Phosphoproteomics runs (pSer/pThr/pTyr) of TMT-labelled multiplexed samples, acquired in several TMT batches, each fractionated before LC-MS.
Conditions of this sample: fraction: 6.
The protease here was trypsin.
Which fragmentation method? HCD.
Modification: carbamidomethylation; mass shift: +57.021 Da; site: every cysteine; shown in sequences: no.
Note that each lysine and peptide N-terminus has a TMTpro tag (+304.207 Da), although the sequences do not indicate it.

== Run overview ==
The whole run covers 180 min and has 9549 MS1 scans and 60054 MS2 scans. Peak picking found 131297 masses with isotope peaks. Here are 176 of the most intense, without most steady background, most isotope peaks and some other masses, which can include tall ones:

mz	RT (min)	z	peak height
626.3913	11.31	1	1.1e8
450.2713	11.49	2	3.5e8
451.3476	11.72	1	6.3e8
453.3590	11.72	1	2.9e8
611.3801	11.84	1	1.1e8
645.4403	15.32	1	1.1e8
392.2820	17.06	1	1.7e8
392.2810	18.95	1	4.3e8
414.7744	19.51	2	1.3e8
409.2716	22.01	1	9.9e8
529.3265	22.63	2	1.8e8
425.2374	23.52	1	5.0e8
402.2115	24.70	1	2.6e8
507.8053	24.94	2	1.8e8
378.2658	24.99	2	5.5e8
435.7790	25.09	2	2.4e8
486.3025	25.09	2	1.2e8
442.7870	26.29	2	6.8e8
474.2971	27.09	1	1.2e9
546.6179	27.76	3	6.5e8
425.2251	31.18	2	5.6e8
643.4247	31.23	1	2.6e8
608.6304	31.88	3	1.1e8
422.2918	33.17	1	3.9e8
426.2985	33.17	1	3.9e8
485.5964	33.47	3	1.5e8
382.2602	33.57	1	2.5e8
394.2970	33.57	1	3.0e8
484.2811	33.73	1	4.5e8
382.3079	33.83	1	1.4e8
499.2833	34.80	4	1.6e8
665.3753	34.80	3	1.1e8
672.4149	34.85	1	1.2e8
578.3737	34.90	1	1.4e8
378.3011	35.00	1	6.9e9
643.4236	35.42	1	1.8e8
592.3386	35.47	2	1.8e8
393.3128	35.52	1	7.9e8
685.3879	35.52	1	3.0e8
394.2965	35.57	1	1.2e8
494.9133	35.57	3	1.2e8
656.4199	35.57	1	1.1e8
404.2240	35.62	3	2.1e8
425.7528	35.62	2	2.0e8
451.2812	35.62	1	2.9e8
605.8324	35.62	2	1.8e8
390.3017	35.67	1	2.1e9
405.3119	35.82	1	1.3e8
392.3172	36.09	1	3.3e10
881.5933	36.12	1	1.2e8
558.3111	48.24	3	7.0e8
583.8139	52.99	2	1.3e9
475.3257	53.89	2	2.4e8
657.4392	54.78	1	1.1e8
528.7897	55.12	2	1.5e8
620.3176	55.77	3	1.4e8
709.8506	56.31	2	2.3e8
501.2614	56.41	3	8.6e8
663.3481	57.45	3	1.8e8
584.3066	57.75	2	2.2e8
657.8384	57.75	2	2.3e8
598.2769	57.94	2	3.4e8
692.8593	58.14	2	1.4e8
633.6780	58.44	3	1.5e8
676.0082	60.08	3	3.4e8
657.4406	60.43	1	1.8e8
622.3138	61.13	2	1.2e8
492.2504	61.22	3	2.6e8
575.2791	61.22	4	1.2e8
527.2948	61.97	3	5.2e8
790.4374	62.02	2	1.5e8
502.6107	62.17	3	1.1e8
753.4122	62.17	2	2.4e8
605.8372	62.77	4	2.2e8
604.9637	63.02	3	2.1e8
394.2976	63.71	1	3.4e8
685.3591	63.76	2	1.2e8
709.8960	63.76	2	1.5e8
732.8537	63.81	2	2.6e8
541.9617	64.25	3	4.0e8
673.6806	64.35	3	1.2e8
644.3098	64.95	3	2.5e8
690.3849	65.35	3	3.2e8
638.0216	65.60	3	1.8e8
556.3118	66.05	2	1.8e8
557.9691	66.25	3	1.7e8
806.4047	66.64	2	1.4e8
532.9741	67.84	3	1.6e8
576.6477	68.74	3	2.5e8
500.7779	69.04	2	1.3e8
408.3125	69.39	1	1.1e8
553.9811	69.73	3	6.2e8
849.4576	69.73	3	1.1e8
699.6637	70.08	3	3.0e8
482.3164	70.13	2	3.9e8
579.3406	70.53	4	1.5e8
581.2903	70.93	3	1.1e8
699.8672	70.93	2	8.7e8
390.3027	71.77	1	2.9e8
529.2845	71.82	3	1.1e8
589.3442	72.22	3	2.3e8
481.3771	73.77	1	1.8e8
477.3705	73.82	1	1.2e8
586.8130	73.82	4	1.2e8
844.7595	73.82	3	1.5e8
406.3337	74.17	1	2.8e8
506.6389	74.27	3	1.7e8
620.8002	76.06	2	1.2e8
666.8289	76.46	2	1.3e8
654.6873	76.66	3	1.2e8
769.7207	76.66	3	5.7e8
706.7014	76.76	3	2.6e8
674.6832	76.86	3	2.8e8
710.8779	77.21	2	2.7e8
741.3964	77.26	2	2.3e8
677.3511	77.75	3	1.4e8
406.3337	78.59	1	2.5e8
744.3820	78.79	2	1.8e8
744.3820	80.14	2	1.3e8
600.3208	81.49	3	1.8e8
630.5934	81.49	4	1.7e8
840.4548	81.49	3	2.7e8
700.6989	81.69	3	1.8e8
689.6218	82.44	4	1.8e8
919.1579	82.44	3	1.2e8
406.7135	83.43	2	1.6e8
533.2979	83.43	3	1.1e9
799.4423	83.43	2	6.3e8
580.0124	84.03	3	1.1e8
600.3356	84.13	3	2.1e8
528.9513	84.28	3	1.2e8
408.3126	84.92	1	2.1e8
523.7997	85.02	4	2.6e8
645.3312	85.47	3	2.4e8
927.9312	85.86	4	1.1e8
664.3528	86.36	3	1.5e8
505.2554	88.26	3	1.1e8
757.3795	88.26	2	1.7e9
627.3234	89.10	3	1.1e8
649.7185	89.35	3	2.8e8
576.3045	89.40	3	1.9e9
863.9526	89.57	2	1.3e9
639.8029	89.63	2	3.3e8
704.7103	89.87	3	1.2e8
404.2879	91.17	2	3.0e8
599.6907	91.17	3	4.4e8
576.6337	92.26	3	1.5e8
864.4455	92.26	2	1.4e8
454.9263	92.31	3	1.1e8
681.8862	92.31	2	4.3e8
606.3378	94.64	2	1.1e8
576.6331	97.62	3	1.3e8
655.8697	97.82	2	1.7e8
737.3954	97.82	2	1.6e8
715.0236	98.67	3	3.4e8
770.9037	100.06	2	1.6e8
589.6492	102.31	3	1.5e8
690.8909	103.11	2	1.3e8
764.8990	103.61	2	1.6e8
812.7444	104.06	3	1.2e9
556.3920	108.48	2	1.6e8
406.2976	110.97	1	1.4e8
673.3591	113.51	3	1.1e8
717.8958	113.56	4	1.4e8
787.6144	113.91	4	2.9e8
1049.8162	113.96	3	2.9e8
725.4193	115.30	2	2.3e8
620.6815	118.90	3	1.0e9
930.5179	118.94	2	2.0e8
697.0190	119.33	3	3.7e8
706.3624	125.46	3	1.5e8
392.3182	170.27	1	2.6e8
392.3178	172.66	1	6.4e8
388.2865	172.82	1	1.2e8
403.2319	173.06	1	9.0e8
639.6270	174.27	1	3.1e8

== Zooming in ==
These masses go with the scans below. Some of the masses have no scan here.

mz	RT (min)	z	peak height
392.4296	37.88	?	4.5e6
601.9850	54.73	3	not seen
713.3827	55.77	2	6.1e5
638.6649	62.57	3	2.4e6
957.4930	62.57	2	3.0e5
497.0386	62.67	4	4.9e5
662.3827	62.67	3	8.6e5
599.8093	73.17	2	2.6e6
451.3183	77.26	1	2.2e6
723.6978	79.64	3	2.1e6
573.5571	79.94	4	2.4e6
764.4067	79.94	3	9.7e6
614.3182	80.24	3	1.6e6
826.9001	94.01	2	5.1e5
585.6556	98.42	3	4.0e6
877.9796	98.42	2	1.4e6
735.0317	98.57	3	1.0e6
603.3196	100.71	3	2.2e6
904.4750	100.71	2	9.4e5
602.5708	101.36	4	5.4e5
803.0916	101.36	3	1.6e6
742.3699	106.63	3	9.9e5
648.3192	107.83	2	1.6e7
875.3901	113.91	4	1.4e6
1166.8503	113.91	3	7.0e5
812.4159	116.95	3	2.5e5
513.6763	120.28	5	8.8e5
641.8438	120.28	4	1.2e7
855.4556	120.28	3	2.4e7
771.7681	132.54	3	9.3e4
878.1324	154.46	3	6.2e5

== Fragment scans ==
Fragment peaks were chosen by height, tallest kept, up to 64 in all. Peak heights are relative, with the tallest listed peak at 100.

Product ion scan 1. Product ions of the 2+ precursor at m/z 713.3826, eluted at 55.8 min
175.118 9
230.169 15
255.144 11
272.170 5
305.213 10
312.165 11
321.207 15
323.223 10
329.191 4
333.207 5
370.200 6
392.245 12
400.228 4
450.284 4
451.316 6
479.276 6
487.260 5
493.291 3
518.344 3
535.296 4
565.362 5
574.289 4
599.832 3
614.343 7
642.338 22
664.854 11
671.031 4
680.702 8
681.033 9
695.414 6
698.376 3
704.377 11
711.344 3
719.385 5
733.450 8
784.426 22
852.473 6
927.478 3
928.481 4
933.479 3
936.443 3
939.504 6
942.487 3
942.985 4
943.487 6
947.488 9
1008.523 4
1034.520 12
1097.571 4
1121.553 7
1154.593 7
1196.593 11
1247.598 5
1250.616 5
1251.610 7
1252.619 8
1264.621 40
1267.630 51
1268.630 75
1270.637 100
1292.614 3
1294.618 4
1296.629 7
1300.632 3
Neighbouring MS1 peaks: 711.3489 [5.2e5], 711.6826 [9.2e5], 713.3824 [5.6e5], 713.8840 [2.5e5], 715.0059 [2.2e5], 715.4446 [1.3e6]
Candidates, best first: {"SSYPISSAGPR": "very high, 99%"}
Fragment matches:
  175.118 y1
  255.144 y2-NH3
  272.170 y2
  305.213 whole tag
  312.165 y3-NH3
  329.191 y3
  392.245 b1
  400.228 y4
  479.276 b2
  487.260 y5
  574.289 y6
  614.343 a3
  642.338 b3
  704.377 p-H2O^2
  784.426 y8
  852.473 b5
  939.504 b6
  947.488 y9
  1008.523 b7-H2O
  1034.520 y10
  1097.571 b8
  1154.593 b9

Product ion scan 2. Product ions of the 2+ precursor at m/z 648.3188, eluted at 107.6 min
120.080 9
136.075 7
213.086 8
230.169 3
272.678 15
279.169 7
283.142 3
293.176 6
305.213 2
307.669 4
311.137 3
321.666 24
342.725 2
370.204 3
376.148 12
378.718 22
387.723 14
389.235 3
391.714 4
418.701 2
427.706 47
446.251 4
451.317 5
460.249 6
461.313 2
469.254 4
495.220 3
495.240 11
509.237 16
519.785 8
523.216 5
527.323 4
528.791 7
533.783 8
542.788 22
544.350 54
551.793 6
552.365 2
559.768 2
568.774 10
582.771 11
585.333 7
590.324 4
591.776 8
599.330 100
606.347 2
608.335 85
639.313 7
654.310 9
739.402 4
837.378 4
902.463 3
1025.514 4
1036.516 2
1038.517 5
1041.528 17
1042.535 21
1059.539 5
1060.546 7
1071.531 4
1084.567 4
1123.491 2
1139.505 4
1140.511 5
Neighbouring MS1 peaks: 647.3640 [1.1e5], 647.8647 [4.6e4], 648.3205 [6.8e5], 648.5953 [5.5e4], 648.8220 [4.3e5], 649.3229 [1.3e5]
Candidates, best first: {"RT[Phospho]PDYFL": "very high, 98%"}
Fragment matches:
  120.080 Imm-F
  136.075 Imm-Y
  213.086 internal-PD
  279.169 y2
  283.142 internal-YF-CO
  305.213 whole tag
  311.137 internal-YF
  376.148 internal-PDY
  378.718 b4-H3PO4^2
  418.701 b4-H2O^2
  427.706 b4^2
  460.249 b5-H3PO4^2
  461.313 b1
  509.237 b5^2
  523.216 internal-PDYF
  533.783 b6-H3PO4^2
  544.350 b2-H3PO4
  582.771 b6^2
  599.330 p-H3PO4^2
  639.313 p-H2O^2
  654.310 y5
  837.378 b4-NH3

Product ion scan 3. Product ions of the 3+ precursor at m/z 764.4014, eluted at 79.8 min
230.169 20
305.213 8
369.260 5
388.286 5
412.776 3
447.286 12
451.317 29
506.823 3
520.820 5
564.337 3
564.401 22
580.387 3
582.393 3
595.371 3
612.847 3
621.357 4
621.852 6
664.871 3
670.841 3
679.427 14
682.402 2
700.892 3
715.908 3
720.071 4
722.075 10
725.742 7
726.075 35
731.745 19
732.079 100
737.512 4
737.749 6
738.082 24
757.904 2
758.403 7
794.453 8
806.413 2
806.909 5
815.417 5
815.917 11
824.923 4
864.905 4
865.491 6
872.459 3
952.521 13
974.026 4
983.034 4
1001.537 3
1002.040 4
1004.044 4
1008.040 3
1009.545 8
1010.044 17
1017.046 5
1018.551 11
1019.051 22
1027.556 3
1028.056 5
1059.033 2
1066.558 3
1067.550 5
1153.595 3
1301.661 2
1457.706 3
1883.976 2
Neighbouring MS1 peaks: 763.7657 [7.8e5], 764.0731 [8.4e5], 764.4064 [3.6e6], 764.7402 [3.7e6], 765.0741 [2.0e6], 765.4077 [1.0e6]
Candidates, best first: {"KSS[Phospho]FSNSADDIK": "high, 85%", "KS[Phospho]SFSNSADDIK": "very low, 5%"}
The doubt is over which residue is modified.
Fragment matches, taking the likeliest candidate:
  305.213 whole tag
  369.260 b1^2
  412.776 b2^2
  447.286 b3-H3PO4^2
  451.317 y1
  520.820 b4-H3PO4^2
  564.337 b5-H3PO4^2
  564.401 y2
  621.357 b6-H3PO4^2
  664.871 b7-H3PO4^2
  679.427 y3
  731.745 p-H3PO4^3
  737.512 b1
  757.904 b9-H3PO4^2
  758.403 p-H2O^3
  794.453 y4
  815.417 b10-H3PO4^2
  865.491 y5
  952.521 y6
  1066.558 y7
  1153.595 y8

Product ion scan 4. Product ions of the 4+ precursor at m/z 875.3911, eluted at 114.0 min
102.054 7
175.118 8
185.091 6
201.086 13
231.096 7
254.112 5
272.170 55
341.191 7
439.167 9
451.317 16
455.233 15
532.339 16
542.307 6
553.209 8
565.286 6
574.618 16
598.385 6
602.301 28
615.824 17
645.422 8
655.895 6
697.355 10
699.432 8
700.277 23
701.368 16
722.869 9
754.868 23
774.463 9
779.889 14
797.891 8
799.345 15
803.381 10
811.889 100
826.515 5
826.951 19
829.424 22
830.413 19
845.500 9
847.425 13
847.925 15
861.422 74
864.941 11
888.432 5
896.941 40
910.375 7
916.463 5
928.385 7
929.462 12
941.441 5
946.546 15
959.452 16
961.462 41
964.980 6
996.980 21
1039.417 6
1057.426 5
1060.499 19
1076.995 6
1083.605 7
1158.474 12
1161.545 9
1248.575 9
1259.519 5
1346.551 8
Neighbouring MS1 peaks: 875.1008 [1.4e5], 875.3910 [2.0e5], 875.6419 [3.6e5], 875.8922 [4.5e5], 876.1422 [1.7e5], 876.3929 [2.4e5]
Candidates, best first: {"NIIEATHM[Oxidation]YDNVAEACSTTEEVFNS[Phospho]PR": "very high, 99%"}
Fragment matches:
  102.054 Imm-E
  175.118 y1
  201.086 internal-EA
  231.096 internal-TE
  272.170 y2
  341.191 y3-H3PO4
  439.167 y3
  455.233 y4-H3PO4
  532.339 b2
  542.307 b7^2
  553.209 y4
  602.301 y5-H3PO4
  615.824 b8^2
  645.422 b3
  697.355 b9^2
  700.277 y5
  701.368 y6-H3PO4
  754.868 b10^2
  774.463 b4
  799.345 y6
  803.381 b11-NH3^2
  811.889 b11^2
  830.413 y7-H3PO4
  845.500 b5
  861.422 b12^2
  888.432 b13-NH3^2
  896.941 b13^2
  910.375 y7-H2O
  928.385 y7
  946.546 b6
  959.452 y8-H3PO4
  961.462 b14^2
  996.980 b15^2
  1039.417 y8-H2O
  1057.426 y8
  1060.499 y9-H3PO4
  1076.995 b16^2
  1083.605 b7
  1158.474 y9
  1161.545 y10-H3PO4
  1248.575 y11-H3PO4
  1259.519 y10
  1346.551 y11

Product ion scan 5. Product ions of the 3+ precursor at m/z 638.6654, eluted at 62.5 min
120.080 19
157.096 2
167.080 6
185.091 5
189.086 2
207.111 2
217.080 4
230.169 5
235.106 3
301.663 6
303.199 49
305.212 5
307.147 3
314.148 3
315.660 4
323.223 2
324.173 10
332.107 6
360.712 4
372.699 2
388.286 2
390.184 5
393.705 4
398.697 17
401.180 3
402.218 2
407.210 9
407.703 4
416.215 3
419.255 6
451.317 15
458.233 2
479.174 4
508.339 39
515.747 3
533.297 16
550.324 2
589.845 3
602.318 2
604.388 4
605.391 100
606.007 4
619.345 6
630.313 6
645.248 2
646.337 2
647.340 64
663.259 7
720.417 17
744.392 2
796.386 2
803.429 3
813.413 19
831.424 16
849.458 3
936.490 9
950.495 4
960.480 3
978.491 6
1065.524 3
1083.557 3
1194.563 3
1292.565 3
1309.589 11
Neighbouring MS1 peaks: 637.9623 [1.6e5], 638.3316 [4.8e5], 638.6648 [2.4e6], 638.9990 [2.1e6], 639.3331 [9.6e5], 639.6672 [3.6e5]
Candidates, best first: {"NNNPSFSEDPGK": "very high, 99%"}
Fragment matches:
  120.080 Imm-F
  157.096 internal-PS-CO
  167.080 internal-PS-H2O
  185.091 internal-PS
  189.086 internal-SE-CO
  207.111 internal-SF-CO
  217.080 internal-SE
  235.106 internal-SF
  303.199 y3^2
  305.212 whole tag
  332.107 internal-SED
  360.712 y4^2
  419.255 b1
  451.317 y1
  479.174 internal-FSED
  508.339 y2
  533.297 b2
  605.391 y3
  619.345 a3
  630.313 b3-NH3
  647.340 b3
  663.259 internal-PSFSED
  720.417 y4
  744.392 b4
  803.429 a5
  813.413 b5-H2O
  831.424 b5
  849.458 y5
  936.490 y6
  950.495 a6
  960.480 b6-H2O
  978.491 b6
  1065.524 b7
  1083.557 y7
  1194.563 b8
  1292.565 b9-NH3
  1309.589 b9

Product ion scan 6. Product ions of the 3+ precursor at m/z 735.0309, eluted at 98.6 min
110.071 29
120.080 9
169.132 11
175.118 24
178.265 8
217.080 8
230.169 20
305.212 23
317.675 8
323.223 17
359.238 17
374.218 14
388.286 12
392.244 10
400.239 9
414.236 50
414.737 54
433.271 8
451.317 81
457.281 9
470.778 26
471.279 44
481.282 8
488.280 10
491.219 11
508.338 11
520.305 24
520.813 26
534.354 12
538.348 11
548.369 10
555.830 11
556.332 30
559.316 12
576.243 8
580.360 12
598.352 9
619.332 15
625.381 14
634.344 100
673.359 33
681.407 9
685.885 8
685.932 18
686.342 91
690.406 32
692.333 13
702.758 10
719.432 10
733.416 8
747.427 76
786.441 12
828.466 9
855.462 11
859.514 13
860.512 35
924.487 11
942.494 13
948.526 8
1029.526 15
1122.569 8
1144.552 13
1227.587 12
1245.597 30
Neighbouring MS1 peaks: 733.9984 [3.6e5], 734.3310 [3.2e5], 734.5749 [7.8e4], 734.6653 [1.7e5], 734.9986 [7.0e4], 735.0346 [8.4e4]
Candidates, best first: {"SQNIITDSSS[Phospho]LNAEAIR": "high, 85%", "SQNIITDSS[Phospho]SLNAEAIR": "very low, 10%"}
The doubt is over which residue is modified.
Fragment matches, taking the likeliest candidate:
  175.118 y1
  305.212 whole tag
  359.238 y3
  392.244 b1
  488.280 y4
  520.305 b2
  559.316 y5
  634.344 b3
  673.359 y6
  719.432 a4
  747.427 b4
  786.441 y7
  855.462 y8-H3PO4
  860.512 b5
  942.494 y9-H3PO4
  1029.526 y10-H3PO4
  1144.552 y11-H3PO4
  1245.597 y12-H3PO4

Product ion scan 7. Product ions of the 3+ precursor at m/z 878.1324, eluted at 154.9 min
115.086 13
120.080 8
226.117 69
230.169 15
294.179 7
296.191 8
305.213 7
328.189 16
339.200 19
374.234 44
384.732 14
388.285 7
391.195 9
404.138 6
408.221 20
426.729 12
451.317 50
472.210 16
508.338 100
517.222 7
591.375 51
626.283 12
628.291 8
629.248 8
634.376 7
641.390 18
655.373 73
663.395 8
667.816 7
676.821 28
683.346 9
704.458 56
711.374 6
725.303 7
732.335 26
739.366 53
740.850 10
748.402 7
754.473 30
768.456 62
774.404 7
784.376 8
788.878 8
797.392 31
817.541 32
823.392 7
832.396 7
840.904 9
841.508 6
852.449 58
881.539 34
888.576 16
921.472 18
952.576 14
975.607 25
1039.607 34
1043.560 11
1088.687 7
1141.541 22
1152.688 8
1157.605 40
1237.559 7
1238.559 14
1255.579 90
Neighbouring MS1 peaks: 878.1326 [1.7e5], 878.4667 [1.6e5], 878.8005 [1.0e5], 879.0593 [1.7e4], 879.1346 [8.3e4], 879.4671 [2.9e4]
Candidates, best first: {"S[Phospho]PGLLSSDNPQLSALLM[Oxidation]GK": "very high, 99%"}
Fragment matches:
  226.117 internal-PQ
  296.191 y3-CH4SO^2
  305.213 whole tag
  328.189 y3^2
  339.200 internal-PQL
  384.732 y4^2
  404.138 internal-SSDN
  451.317 y1
  472.210 b1
  508.338 y2
  591.375 y3-CH4SO
  626.283 b3
  641.390 b4-H3PO4
  655.373 y3
  704.458 y4-CH4SO
  711.374 a4
  739.366 b4
  754.473 b5-H3PO4
  768.456 y4
  817.541 y5-CH4SO
  841.508 b6-H3PO4
  852.449 b5
  881.539 y5
  888.576 y6-CH4SO
  921.472 b6-H2O
  952.576 y6
  975.607 y7-CH4SO
  1039.607 y7
  1043.560 b8-H3PO4
  1088.687 y8-CH4SO
  1141.541 b8
  1152.688 y8
  1157.605 b9-H3PO4
  1237.559 b9-H2O
  1238.559 b9-NH3
  1255.579 b9

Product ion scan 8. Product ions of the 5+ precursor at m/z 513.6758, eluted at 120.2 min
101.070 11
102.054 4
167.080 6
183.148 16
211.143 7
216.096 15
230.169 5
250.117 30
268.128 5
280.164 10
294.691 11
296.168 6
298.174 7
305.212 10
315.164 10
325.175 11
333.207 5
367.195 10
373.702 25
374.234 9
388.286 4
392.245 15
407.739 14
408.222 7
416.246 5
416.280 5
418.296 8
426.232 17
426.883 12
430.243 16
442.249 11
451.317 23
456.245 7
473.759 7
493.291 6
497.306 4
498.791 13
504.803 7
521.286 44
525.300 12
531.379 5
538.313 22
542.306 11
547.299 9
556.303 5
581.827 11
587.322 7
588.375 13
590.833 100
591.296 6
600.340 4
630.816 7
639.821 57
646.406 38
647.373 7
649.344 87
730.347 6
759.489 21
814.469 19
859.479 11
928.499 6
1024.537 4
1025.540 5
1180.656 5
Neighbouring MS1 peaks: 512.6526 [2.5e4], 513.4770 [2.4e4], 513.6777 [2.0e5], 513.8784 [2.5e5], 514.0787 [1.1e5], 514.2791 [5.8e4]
Candidates, best first: {"SEQPLSQVLPSLS[Phospho]PEHK": "very high, 99%"}
Fragment matches:
  101.070 Imm-Q
  102.054 Imm-E
  183.148 internal-PL-CO
  211.143 internal-PL
  216.096 internal-SQ
  280.164 internal-PLS-H2O
  294.691 y2^2
  298.174 internal-PLS
  305.212 whole tag
  315.164 internal-SQV
  392.245 b1
  407.739 y4^2
  426.232 internal-QPLS
  426.883 y8^3
  442.249 y5-H3PO4^2
  451.317 y1
  493.291 a2
  498.791 y6-H3PO4^2
  521.286 b2
  525.300 internal-PLSQV
  542.306 y7-H3PO4^2
  588.375 y2
  590.833 y8-H3PO4^2
  591.296 y7^2
  630.816 y8-H2O^2
  639.821 y8^2
  647.373 y9-H3PO4^2
  649.344 b3
  814.469 y4
  859.479 b5
  928.499 b6-H2O
  1180.656 y8-H3PO4

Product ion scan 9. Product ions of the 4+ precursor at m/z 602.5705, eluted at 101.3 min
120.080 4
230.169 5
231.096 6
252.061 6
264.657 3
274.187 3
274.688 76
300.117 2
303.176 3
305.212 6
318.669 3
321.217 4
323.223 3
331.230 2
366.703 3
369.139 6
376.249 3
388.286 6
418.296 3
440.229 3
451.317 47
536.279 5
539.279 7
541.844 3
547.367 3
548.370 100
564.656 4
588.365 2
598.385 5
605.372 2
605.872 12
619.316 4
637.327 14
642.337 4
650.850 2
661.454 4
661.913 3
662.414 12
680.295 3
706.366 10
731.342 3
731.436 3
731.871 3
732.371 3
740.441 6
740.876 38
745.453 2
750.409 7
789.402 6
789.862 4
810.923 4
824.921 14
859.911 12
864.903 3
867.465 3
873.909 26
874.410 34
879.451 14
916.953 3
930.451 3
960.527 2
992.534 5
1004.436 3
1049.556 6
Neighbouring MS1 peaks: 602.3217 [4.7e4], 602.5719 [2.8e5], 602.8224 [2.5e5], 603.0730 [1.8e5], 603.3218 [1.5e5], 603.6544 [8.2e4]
Candidates, best first: {"ACTLELGPHQS[Phospho]PALPK": "very high, 99%"}
Fragment matches:
  274.688 y2^2
  305.212 whole tag
  331.230 y3^2
  376.249 b1
  451.317 y1
  536.279 b2
  548.370 y2
  619.316 b3-H2O
  637.327 b3
  642.337 b9^2
  661.454 y3
  706.366 b10^2
  740.876 b11-H3PO4^2
  750.409 b4
  789.402 b12-H3PO4^2
  789.862 b11^2
  824.921 b13-H3PO4^2
  864.903 b13-H2O^2
  873.909 b13^2
  874.410 b13^2 isotope
  879.451 b5
  930.451 b14^2
  992.534 b6
  1049.556 b7

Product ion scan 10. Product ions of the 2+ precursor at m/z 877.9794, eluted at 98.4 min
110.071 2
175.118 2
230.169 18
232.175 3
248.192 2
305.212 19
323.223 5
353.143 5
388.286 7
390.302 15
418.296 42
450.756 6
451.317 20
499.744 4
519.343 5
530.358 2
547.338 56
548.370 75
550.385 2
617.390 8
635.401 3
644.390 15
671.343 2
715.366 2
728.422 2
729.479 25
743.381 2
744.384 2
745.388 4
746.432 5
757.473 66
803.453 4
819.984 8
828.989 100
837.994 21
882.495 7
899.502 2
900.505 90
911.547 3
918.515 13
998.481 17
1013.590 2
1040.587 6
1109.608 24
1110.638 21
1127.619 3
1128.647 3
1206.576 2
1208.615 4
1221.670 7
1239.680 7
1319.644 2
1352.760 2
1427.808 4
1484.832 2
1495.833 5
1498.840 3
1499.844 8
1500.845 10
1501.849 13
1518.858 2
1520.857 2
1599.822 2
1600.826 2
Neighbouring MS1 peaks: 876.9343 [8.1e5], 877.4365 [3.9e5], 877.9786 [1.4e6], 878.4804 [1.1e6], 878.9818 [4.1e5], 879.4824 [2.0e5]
Candidates, best first: {"IEPIPGES[Phospho]PK": "very high, 99%"}
Fragment matches:
  305.212 whole tag
  390.302 a1
  418.296 b1
  450.756 y6-H3PO4^2
  451.317 y1
  499.744 y6^2
  519.343 a2
  530.358 y2-H2O
  547.338 b2
  548.370 y2
  617.390 y3-H3PO4
  644.390 b3
  715.366 y3
  729.479 a4
  746.432 y4-H3PO4
  757.473 b4
  803.453 y5-H3PO4
  828.989 p-H3PO4^2
  900.505 y6-H3PO4
  911.547 b6
  998.481 y6
  1013.590 y7-H3PO4
  1040.587 b7
  1109.608 b8-H3PO4
  1110.638 y8-H3PO4
  1208.615 y8
  1239.680 y9-H3PO4
  1319.644 y9-H2O

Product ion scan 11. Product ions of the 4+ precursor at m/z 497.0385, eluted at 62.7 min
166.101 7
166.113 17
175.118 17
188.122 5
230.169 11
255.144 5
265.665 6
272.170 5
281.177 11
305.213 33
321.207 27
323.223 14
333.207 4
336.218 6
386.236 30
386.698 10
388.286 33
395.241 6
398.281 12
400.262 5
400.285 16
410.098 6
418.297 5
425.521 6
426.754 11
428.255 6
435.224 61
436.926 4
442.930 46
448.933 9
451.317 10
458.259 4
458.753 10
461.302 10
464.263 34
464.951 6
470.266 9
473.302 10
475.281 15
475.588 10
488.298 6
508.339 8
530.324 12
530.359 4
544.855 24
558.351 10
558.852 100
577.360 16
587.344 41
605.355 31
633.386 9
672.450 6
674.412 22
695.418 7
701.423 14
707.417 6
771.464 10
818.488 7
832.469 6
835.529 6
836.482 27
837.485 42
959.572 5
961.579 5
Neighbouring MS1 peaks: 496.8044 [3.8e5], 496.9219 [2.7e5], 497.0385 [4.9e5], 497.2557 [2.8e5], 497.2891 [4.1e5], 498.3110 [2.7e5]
Candidates, best first: {"PAGGPKPPS[Phospho]GK": "very high, 99%"}
Fragment matches:
  305.213 whole tag
  386.236 y5-H3PO4^2
  386.698 y4^2
  435.224 y5^2
  451.317 y1
  473.302 b2
  508.339 y2
  530.324 b3
  558.852 b6^2
  577.360 y3-H3PO4
  587.344 b4
  674.412 y4-H3PO4
  771.464 y5-H3PO4

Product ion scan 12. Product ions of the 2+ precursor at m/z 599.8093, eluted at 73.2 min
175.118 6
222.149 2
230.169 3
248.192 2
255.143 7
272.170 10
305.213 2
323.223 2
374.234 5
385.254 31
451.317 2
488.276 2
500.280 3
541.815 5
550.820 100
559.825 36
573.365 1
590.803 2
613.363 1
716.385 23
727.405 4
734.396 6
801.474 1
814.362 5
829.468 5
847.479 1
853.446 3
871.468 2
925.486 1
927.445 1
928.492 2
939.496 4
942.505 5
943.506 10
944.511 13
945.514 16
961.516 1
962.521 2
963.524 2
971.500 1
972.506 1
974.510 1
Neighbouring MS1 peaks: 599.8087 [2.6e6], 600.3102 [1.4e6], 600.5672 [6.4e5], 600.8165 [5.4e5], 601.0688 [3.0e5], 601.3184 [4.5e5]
Candidates, best first: {"S[Phospho]NIDIPR": "very high, 99%"}
Fragment matches:
  175.118 y1
  255.143 y2-NH3
  272.170 y2
  305.213 whole tag
  385.254 y3
  488.276 b2-H3PO4
  500.280 y4
  550.820 p-H3PO4^2
  590.803 p-H2O^2
  613.363 y5
  716.385 b4-H3PO4
  727.405 y6
  814.362 b4
  829.468 b5-H3PO4
  927.445 b5

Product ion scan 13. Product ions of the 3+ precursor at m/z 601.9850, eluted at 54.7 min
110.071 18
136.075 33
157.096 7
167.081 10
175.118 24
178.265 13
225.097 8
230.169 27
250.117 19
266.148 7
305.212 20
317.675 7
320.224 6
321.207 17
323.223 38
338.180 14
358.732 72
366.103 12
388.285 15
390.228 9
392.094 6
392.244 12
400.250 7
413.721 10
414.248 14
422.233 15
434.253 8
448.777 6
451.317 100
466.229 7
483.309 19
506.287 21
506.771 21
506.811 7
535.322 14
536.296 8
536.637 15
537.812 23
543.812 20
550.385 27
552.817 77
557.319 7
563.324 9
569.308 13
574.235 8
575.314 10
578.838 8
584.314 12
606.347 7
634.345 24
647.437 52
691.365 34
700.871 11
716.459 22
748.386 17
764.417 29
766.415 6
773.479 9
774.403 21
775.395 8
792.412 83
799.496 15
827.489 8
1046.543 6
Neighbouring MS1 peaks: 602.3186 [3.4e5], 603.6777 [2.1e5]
Candidates, best first: {"SNQGTPTS[Phospho]PVK": "very high, 98%"}
Fragment matches:
  305.212 whole tag
  358.732 y4-H3PO4^2
  366.103 internal-PTS[Phospho]
  392.244 b1
  451.317 y1
  506.287 b2
  506.771 y6^2
  550.385 y2
  606.347 a3
  634.345 b3
  647.437 y3
  691.365 b4
  716.459 y4-H3PO4
  764.417 a5
  774.403 b5-H2O
  792.412 b5

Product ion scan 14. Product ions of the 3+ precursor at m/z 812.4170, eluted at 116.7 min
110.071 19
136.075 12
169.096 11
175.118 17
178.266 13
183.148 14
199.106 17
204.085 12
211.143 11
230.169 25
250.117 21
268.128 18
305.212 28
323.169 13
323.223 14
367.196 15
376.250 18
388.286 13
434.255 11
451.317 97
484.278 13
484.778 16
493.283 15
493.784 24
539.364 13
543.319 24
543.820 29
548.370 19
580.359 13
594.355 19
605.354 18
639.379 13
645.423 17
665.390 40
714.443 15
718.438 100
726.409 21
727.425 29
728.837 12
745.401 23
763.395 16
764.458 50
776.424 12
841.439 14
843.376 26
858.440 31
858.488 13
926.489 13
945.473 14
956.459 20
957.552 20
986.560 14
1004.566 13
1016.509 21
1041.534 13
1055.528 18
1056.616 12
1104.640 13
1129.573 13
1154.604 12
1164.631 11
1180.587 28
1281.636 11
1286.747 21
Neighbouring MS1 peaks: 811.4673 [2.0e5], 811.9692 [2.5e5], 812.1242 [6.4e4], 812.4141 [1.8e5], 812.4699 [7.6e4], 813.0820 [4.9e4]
Candidates, best first: {"LS[Phospho]EEIVVTPNQDSGMK": "high, 95%"}
Fragment matches:
  305.212 whole tag
  451.317 y1
  639.379 y3
  726.409 y4
  745.401 b4-H3PO4
  841.439 y5
  843.376 b4
  858.488 b5-H3PO4
  956.459 b5
  957.552 b6-H3PO4
  1055.528 b6
  1056.616 b7-H3PO4
  1154.604 b7
  1180.587 y8
  1281.636 y9

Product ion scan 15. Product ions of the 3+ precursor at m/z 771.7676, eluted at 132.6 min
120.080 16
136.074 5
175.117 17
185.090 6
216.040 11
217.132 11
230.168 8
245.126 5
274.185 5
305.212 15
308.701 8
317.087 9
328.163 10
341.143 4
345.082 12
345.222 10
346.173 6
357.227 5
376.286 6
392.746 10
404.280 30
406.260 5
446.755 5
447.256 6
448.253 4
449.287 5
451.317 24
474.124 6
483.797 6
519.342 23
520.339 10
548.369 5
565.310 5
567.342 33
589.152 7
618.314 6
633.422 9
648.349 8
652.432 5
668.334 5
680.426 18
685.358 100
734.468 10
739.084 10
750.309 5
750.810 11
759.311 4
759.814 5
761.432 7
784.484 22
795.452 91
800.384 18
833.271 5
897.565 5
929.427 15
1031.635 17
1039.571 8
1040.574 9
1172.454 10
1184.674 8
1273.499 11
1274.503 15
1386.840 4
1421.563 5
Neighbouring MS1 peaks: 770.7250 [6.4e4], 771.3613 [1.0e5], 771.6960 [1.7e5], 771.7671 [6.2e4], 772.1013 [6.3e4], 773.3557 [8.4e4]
Candidates, best first: {"TLPPAISAEPSITLS[Phospho]K": "very high, 99%"}
Fragment matches:
  305.212 whole tag
  406.260 b1
  451.317 y1
  519.342 b2
  520.339 y2-H3PO4
  565.310 y7^2
  618.314 y2
  633.422 y3-H3PO4
  734.468 y4-H3PO4
  784.484 b5
  897.565 b6
  1031.635 y7-H3PO4
  1184.674 b9

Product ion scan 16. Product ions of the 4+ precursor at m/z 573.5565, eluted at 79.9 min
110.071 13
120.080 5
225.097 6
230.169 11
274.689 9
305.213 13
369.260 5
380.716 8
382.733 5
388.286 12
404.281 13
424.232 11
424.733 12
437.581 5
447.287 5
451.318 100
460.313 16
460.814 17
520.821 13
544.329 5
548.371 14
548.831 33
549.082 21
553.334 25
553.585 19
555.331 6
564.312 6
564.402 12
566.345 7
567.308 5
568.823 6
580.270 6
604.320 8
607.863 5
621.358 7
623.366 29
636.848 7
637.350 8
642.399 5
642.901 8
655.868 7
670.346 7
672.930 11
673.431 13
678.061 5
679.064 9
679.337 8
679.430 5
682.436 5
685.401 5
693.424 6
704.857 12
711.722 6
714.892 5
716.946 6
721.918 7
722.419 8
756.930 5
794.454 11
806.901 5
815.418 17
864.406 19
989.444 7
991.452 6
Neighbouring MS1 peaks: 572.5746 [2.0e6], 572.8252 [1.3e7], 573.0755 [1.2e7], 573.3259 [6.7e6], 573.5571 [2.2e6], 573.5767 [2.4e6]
Same neutral mass as scan 3, in a different charge state and at about the same time. Shared peaks include scan 3's b1^2, y1, y2, y3 and y4.
Candidates, best first: {"KSS[Phospho]FSNSADDIK": "moderate, 70%", "KS[Phospho]SFSNSADDIK": "very low, 30%"}
The doubt is over which residue is modified.
Fragment matches, taking the likeliest candidate:
  120.080 Imm-F
  305.213 whole tag
  369.260 b1^2
  424.733 y5-NH3^2
  447.287 b3-H3PO4^2
  451.318 y1
  520.821 b4-H3PO4^2
  564.402 y2
  604.320 b5-H2O^2
  621.358 b6-H3PO4^2
  670.346 b6^2
  679.430 y3
  704.857 b7-H2O^2
  794.454 y4
  806.901 b9^2
  815.418 b10-H3PO4^2
  864.406 b10^2

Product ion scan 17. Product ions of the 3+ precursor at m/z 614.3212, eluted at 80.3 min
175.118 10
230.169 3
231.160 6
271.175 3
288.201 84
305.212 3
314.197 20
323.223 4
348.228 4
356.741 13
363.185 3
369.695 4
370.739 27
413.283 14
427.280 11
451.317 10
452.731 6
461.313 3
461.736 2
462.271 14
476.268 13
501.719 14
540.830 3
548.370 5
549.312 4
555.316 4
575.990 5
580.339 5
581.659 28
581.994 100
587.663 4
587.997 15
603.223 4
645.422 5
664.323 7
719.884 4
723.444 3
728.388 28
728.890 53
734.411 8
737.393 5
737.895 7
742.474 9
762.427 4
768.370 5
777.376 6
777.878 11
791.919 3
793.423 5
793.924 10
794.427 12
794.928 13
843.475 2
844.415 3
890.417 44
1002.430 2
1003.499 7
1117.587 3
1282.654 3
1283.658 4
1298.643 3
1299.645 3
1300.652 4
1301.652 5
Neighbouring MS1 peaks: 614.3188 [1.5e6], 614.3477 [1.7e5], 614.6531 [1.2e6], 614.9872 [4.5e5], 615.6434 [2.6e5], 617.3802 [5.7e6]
Candidates, best first: {"RPS[Phospho]ILPESSSDLR": "very high, 98%"}
Fragment matches:
  175.118 y1
  231.160 b1^2
  271.175 y2-NH3
  288.201 y2
  305.212 whole tag
  314.197 b3-H3PO4^2
  363.185 b3^2
  370.739 b4-H3PO4^2
  427.280 b5-H3PO4^2
  461.313 b1
  476.268 b5^2
  581.659 p-H3PO4^3
  603.223 internal-PESSSD
  664.323 y6
  728.388 b11-H3PO4^2
  768.370 b11-H2O^2
  777.376 b11^2
  890.417 y8
  1003.499 y9
  1282.654 y12-H3PO4
  1283.658 y12-H3PO4 isotope

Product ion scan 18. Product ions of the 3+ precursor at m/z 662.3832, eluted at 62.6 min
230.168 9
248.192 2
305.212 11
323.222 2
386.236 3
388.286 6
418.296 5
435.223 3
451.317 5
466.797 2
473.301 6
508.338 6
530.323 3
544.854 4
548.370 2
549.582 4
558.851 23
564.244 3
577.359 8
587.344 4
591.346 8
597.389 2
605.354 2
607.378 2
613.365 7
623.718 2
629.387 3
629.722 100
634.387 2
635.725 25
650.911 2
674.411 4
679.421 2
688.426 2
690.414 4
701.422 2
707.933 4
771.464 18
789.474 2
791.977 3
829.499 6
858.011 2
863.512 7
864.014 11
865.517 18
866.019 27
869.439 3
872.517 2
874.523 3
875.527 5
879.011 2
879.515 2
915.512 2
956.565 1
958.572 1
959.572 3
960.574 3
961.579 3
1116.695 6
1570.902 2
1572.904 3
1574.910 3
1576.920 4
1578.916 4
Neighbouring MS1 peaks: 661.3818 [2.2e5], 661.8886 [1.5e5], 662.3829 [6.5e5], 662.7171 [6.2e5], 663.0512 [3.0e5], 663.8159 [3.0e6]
Same neutral mass as scan 11, at another charge and at about the same time. The peaks in common include scan 11's b2, b3, b4, b6^2, y1, y2 and y5^2.
Candidates, best first: {"PAGGPKPPS[Phospho]GK": "very high, 99%"}
Fragment matches:
  305.212 whole tag
  386.236 y5-H3PO4^2
  435.223 y5^2
  451.317 y1
  473.301 b2
  508.338 y2
  530.323 b3
  558.851 b6^2
  577.359 y3-H3PO4
  587.344 b4
  607.378 b7^2
  629.722 p-H3PO4^3
  650.911 y7-H3PO4^2
  674.411 y4-H3PO4
  679.421 y8-H3PO4^2
  690.414 b9-H3PO4^2
  707.933 y9-H3PO4^2
  771.464 y5-H3PO4
  869.439 y5
  1116.695 b6

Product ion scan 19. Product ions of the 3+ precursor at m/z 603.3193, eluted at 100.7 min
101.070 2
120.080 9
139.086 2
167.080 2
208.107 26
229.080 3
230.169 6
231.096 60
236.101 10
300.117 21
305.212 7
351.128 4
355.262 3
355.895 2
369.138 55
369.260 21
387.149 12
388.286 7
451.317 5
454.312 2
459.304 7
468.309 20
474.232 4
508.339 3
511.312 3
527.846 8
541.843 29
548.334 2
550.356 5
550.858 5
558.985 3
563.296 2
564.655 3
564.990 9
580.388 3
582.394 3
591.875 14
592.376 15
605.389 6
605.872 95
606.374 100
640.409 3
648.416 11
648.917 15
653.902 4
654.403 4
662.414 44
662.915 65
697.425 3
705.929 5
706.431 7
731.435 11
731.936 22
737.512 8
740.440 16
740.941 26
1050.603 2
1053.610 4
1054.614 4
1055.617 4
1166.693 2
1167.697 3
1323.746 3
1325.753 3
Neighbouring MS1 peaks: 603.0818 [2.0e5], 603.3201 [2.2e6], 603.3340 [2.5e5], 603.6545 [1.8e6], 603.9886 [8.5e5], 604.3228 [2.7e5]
Candidates, best first: {"KPTFQLSS[Phospho]PD": "very high, 99%"}
Fragment matches:
  101.070 Imm-Q
  120.080 Imm-F
  231.096 y2
  300.117 y3-H3PO4
  305.212 whole tag
  369.260 b1^2
  387.149 y4-H3PO4
  459.304 b3-H2O^2
  468.309 b3^2
  474.232 internal-PTFQ
  541.843 b4^2
  605.872 b5^2
  606.374 b5^2 isotope
  653.902 b6-NH3^2
  654.403 b6-NH3^2 isotope
  662.414 b6^2
  662.915 b6^2 isotope
  705.929 b7^2
  706.431 b7^2 isotope
  737.512 b1
  740.440 b8-H3PO4^2
  740.941 b8-H3PO4^2 isotope

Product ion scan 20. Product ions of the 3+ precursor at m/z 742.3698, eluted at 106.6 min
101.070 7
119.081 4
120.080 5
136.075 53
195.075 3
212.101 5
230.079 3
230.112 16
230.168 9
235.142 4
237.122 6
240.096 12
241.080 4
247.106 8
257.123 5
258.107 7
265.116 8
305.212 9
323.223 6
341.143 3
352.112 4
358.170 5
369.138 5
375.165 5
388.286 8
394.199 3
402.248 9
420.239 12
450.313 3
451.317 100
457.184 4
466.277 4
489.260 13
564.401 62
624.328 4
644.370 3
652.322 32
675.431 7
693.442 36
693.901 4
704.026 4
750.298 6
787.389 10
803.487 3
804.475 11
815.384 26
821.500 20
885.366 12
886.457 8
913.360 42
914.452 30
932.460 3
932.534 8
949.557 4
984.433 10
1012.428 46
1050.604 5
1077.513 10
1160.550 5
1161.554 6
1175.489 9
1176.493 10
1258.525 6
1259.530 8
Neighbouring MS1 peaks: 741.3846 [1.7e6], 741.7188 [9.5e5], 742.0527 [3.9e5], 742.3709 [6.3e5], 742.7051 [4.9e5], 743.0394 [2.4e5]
Candidates, best first: {"DS[Phospho]YYVYTQQELK": "very high, 99%"}
Fragment matches:
  101.070 Imm-Q
  136.075 Imm-Y
  212.101 internal-TQ-H2O
  230.112 internal-TQ
  237.122 internal-YT-CO
  240.096 internal-QE-H2O
  247.106 internal-YT-H2O
  257.123 internal-QQ
  258.107 internal-QE
  265.116 internal-YT
  305.212 whole tag
  358.170 internal-TQQ
  402.248 y4-H2O^2
  420.239 b1
  451.317 y1
  466.277 y5-H2O^2
  489.260 b2-H3PO4
  564.401 y2
  652.322 b3-H3PO4
  675.431 y3-H2O
  693.442 y3
  750.298 b3
  803.487 y4-H2O
  804.475 y4-NH3
  815.384 b4-H3PO4
  821.500 y4
  885.366 a4
  913.360 b4
  914.452 b5-H3PO4
  932.534 y5-NH3
  949.557 y5
  984.433 a5
  1012.428 b5
  1050.604 y6
  1077.513 b6-H3PO4
  1175.489 b6
  1176.493 b6 isotope
  1258.525 b7-H2O
  1259.530 b7-H2O isotope

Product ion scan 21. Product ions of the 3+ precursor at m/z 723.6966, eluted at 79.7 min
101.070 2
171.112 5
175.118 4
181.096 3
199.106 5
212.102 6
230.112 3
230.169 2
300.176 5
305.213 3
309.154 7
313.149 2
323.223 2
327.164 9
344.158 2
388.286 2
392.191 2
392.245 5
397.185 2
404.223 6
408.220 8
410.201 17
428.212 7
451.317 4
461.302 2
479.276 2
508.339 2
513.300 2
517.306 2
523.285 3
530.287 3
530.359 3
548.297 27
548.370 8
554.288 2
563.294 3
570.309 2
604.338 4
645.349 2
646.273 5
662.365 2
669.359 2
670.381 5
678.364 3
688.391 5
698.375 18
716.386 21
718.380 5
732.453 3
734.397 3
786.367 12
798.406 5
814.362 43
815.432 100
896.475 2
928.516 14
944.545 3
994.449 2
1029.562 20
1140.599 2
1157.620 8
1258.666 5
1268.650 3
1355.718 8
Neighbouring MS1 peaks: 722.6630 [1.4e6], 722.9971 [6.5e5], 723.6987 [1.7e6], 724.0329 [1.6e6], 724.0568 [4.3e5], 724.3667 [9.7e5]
Candidates, best first: {"SSS[Phospho]PAPTQTLPNSITQR": "very high, 98%"}
Fragment matches:
  101.070 Imm-Q
  171.112 internal-PT-CO
  175.118 y1
  181.096 internal-PT-H2O
  199.106 internal-PT
  212.102 internal-PN
  230.112 internal-TQ
  305.213 whole tag
  309.154 internal-PTQ-H2O
  327.164 internal-PTQ
  392.245 b1
  404.223 y3
  408.220 y7^2
  428.212 internal-PTQT
  479.276 b2
  517.306 y4
  548.297 b3-H3PO4
  570.309 y10-H2O^2
  604.338 y5
  645.349 b4-H3PO4
  646.273 b3
  669.359 y12-H2O^2
  678.364 y12^2
  716.386 b5-H3PO4
  718.380 y6
  786.367 a5
  798.406 y7-NH3
  814.362 b5
  815.432 y7
  928.516 y8
  994.449 b7-H2O
  1029.562 y9
  1140.599 y10-NH3
  1157.620 y10
  1258.666 y11
  1355.718 y12

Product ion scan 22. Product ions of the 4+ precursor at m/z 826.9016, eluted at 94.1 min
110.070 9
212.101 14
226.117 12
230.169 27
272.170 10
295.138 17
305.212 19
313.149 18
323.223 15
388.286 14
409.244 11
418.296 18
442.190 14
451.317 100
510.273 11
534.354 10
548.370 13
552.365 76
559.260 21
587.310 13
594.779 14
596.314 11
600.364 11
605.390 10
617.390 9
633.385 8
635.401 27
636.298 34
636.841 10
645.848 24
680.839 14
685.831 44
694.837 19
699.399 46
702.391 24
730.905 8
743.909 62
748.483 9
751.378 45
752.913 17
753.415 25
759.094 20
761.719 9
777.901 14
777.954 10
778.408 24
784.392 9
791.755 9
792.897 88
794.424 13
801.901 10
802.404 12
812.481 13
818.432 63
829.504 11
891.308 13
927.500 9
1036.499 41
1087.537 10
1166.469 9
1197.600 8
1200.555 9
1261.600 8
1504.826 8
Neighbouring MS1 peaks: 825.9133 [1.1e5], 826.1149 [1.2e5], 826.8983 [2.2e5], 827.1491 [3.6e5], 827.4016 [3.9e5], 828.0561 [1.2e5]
Candidates, best first: {"SSRLS[Phospho]SDATVLTPNTESSCDLM[Oxidation]TK": "very low, 35%", "S[Phospho]SRLSSDATVLTPNTESSCDLM[Oxidation]TK": "very low, 35%", "SS[Phospho]RLSSDATVLTPNTESSCDLM[Oxidation]TK": "very low, 25%"}
The doubt is over which residue is modified.
Fragment matches, taking the likeliest candidate:
  212.101 internal-PN
  295.138 internal-TPN-H2O
  305.212 whole tag
  313.149 internal-TPN
  409.244 b5-H3PO4^2
  442.190 internal-PNTE
  451.317 y1
  510.273 b7-H3PO4^2
  534.354 y2-H2O
  552.365 y2
  559.260 b7^2
  594.779 b8^2
  596.314 b9-H3PO4^2
  635.401 y3-CH4SO
  636.298 b9-H2O^2
  645.848 b10-H3PO4^2
  685.831 b10-H2O^2
  694.837 b10^2
  699.399 y3
  702.391 b11-H3PO4^2
  748.483 y4-CH4SO
  751.378 b11^2
  752.913 b12-H3PO4^2
  753.415 b12-H3PO4^2 isotope
  792.897 b12-H2O^2
  801.901 b12^2
  802.404 p-H3PO4^4
  812.481 y4
  927.500 y5
  1087.537 y6
  1197.600 y8-CH4SO
  1261.600 y8
  1504.826 b12-H3PO4

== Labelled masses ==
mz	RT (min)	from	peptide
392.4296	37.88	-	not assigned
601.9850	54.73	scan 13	SNQGTPTS[Phospho]PVK
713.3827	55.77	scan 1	SSYPISSAGPR
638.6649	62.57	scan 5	NNNPSFSEDPGK
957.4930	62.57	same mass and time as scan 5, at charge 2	NNNPSFSEDPGK
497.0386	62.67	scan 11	PAGGPKPPS[Phospho]GK
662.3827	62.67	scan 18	PAGGPKPPS[Phospho]GK
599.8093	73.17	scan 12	S[Phospho]NIDIPR
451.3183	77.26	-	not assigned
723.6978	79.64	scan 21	SSS[Phospho]PAPTQTLPNSITQR
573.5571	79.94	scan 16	KSS[Phospho]FSNSADDIK (site uncertain)
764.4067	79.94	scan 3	KSS[Phospho]FSNSADDIK (site uncertain)
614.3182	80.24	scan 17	RPS[Phospho]ILPESSSDLR
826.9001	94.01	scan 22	SSRLS[Phospho]SDATVLTPNTESSCDLM[Oxidation]TK (site uncertain)
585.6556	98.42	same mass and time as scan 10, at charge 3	IEPIPGES[Phospho]PK
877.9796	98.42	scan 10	IEPIPGES[Phospho]PK
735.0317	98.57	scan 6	SQNIITDSSS[Phospho]LNAEAIR (site uncertain)
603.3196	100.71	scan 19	KPTFQLSS[Phospho]PD
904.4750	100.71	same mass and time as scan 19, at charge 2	KPTFQLSS[Phospho]PD
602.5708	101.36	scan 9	ACTLELGPHQS[Phospho]PALPK
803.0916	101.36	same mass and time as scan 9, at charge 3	ACTLELGPHQS[Phospho]PALPK
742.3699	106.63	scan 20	DS[Phospho]YYVYTQQELK
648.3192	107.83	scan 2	RT[Phospho]PDYFL
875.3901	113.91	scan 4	NIIEATHM[Oxidation]YDNVAEACSTTEEVFNS[Phospho]PR
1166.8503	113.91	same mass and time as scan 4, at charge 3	NIIEATHM[Oxidation]YDNVAEACSTTEEVFNS[Phospho]PR
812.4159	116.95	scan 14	LS[Phospho]EEIVVTPNQDSGMK
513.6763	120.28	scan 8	SEQPLSQVLPSLS[Phospho]PEHK
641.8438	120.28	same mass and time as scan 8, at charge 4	SEQPLSQVLPSLS[Phospho]PEHK
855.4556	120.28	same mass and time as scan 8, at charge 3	SEQPLSQVLPSLS[Phospho]PEHK
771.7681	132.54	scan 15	TLPPAISAEPSITLS[Phospho]K
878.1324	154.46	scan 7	S[Phospho]PGLLSSDNPQLSALLM[Oxidation]GK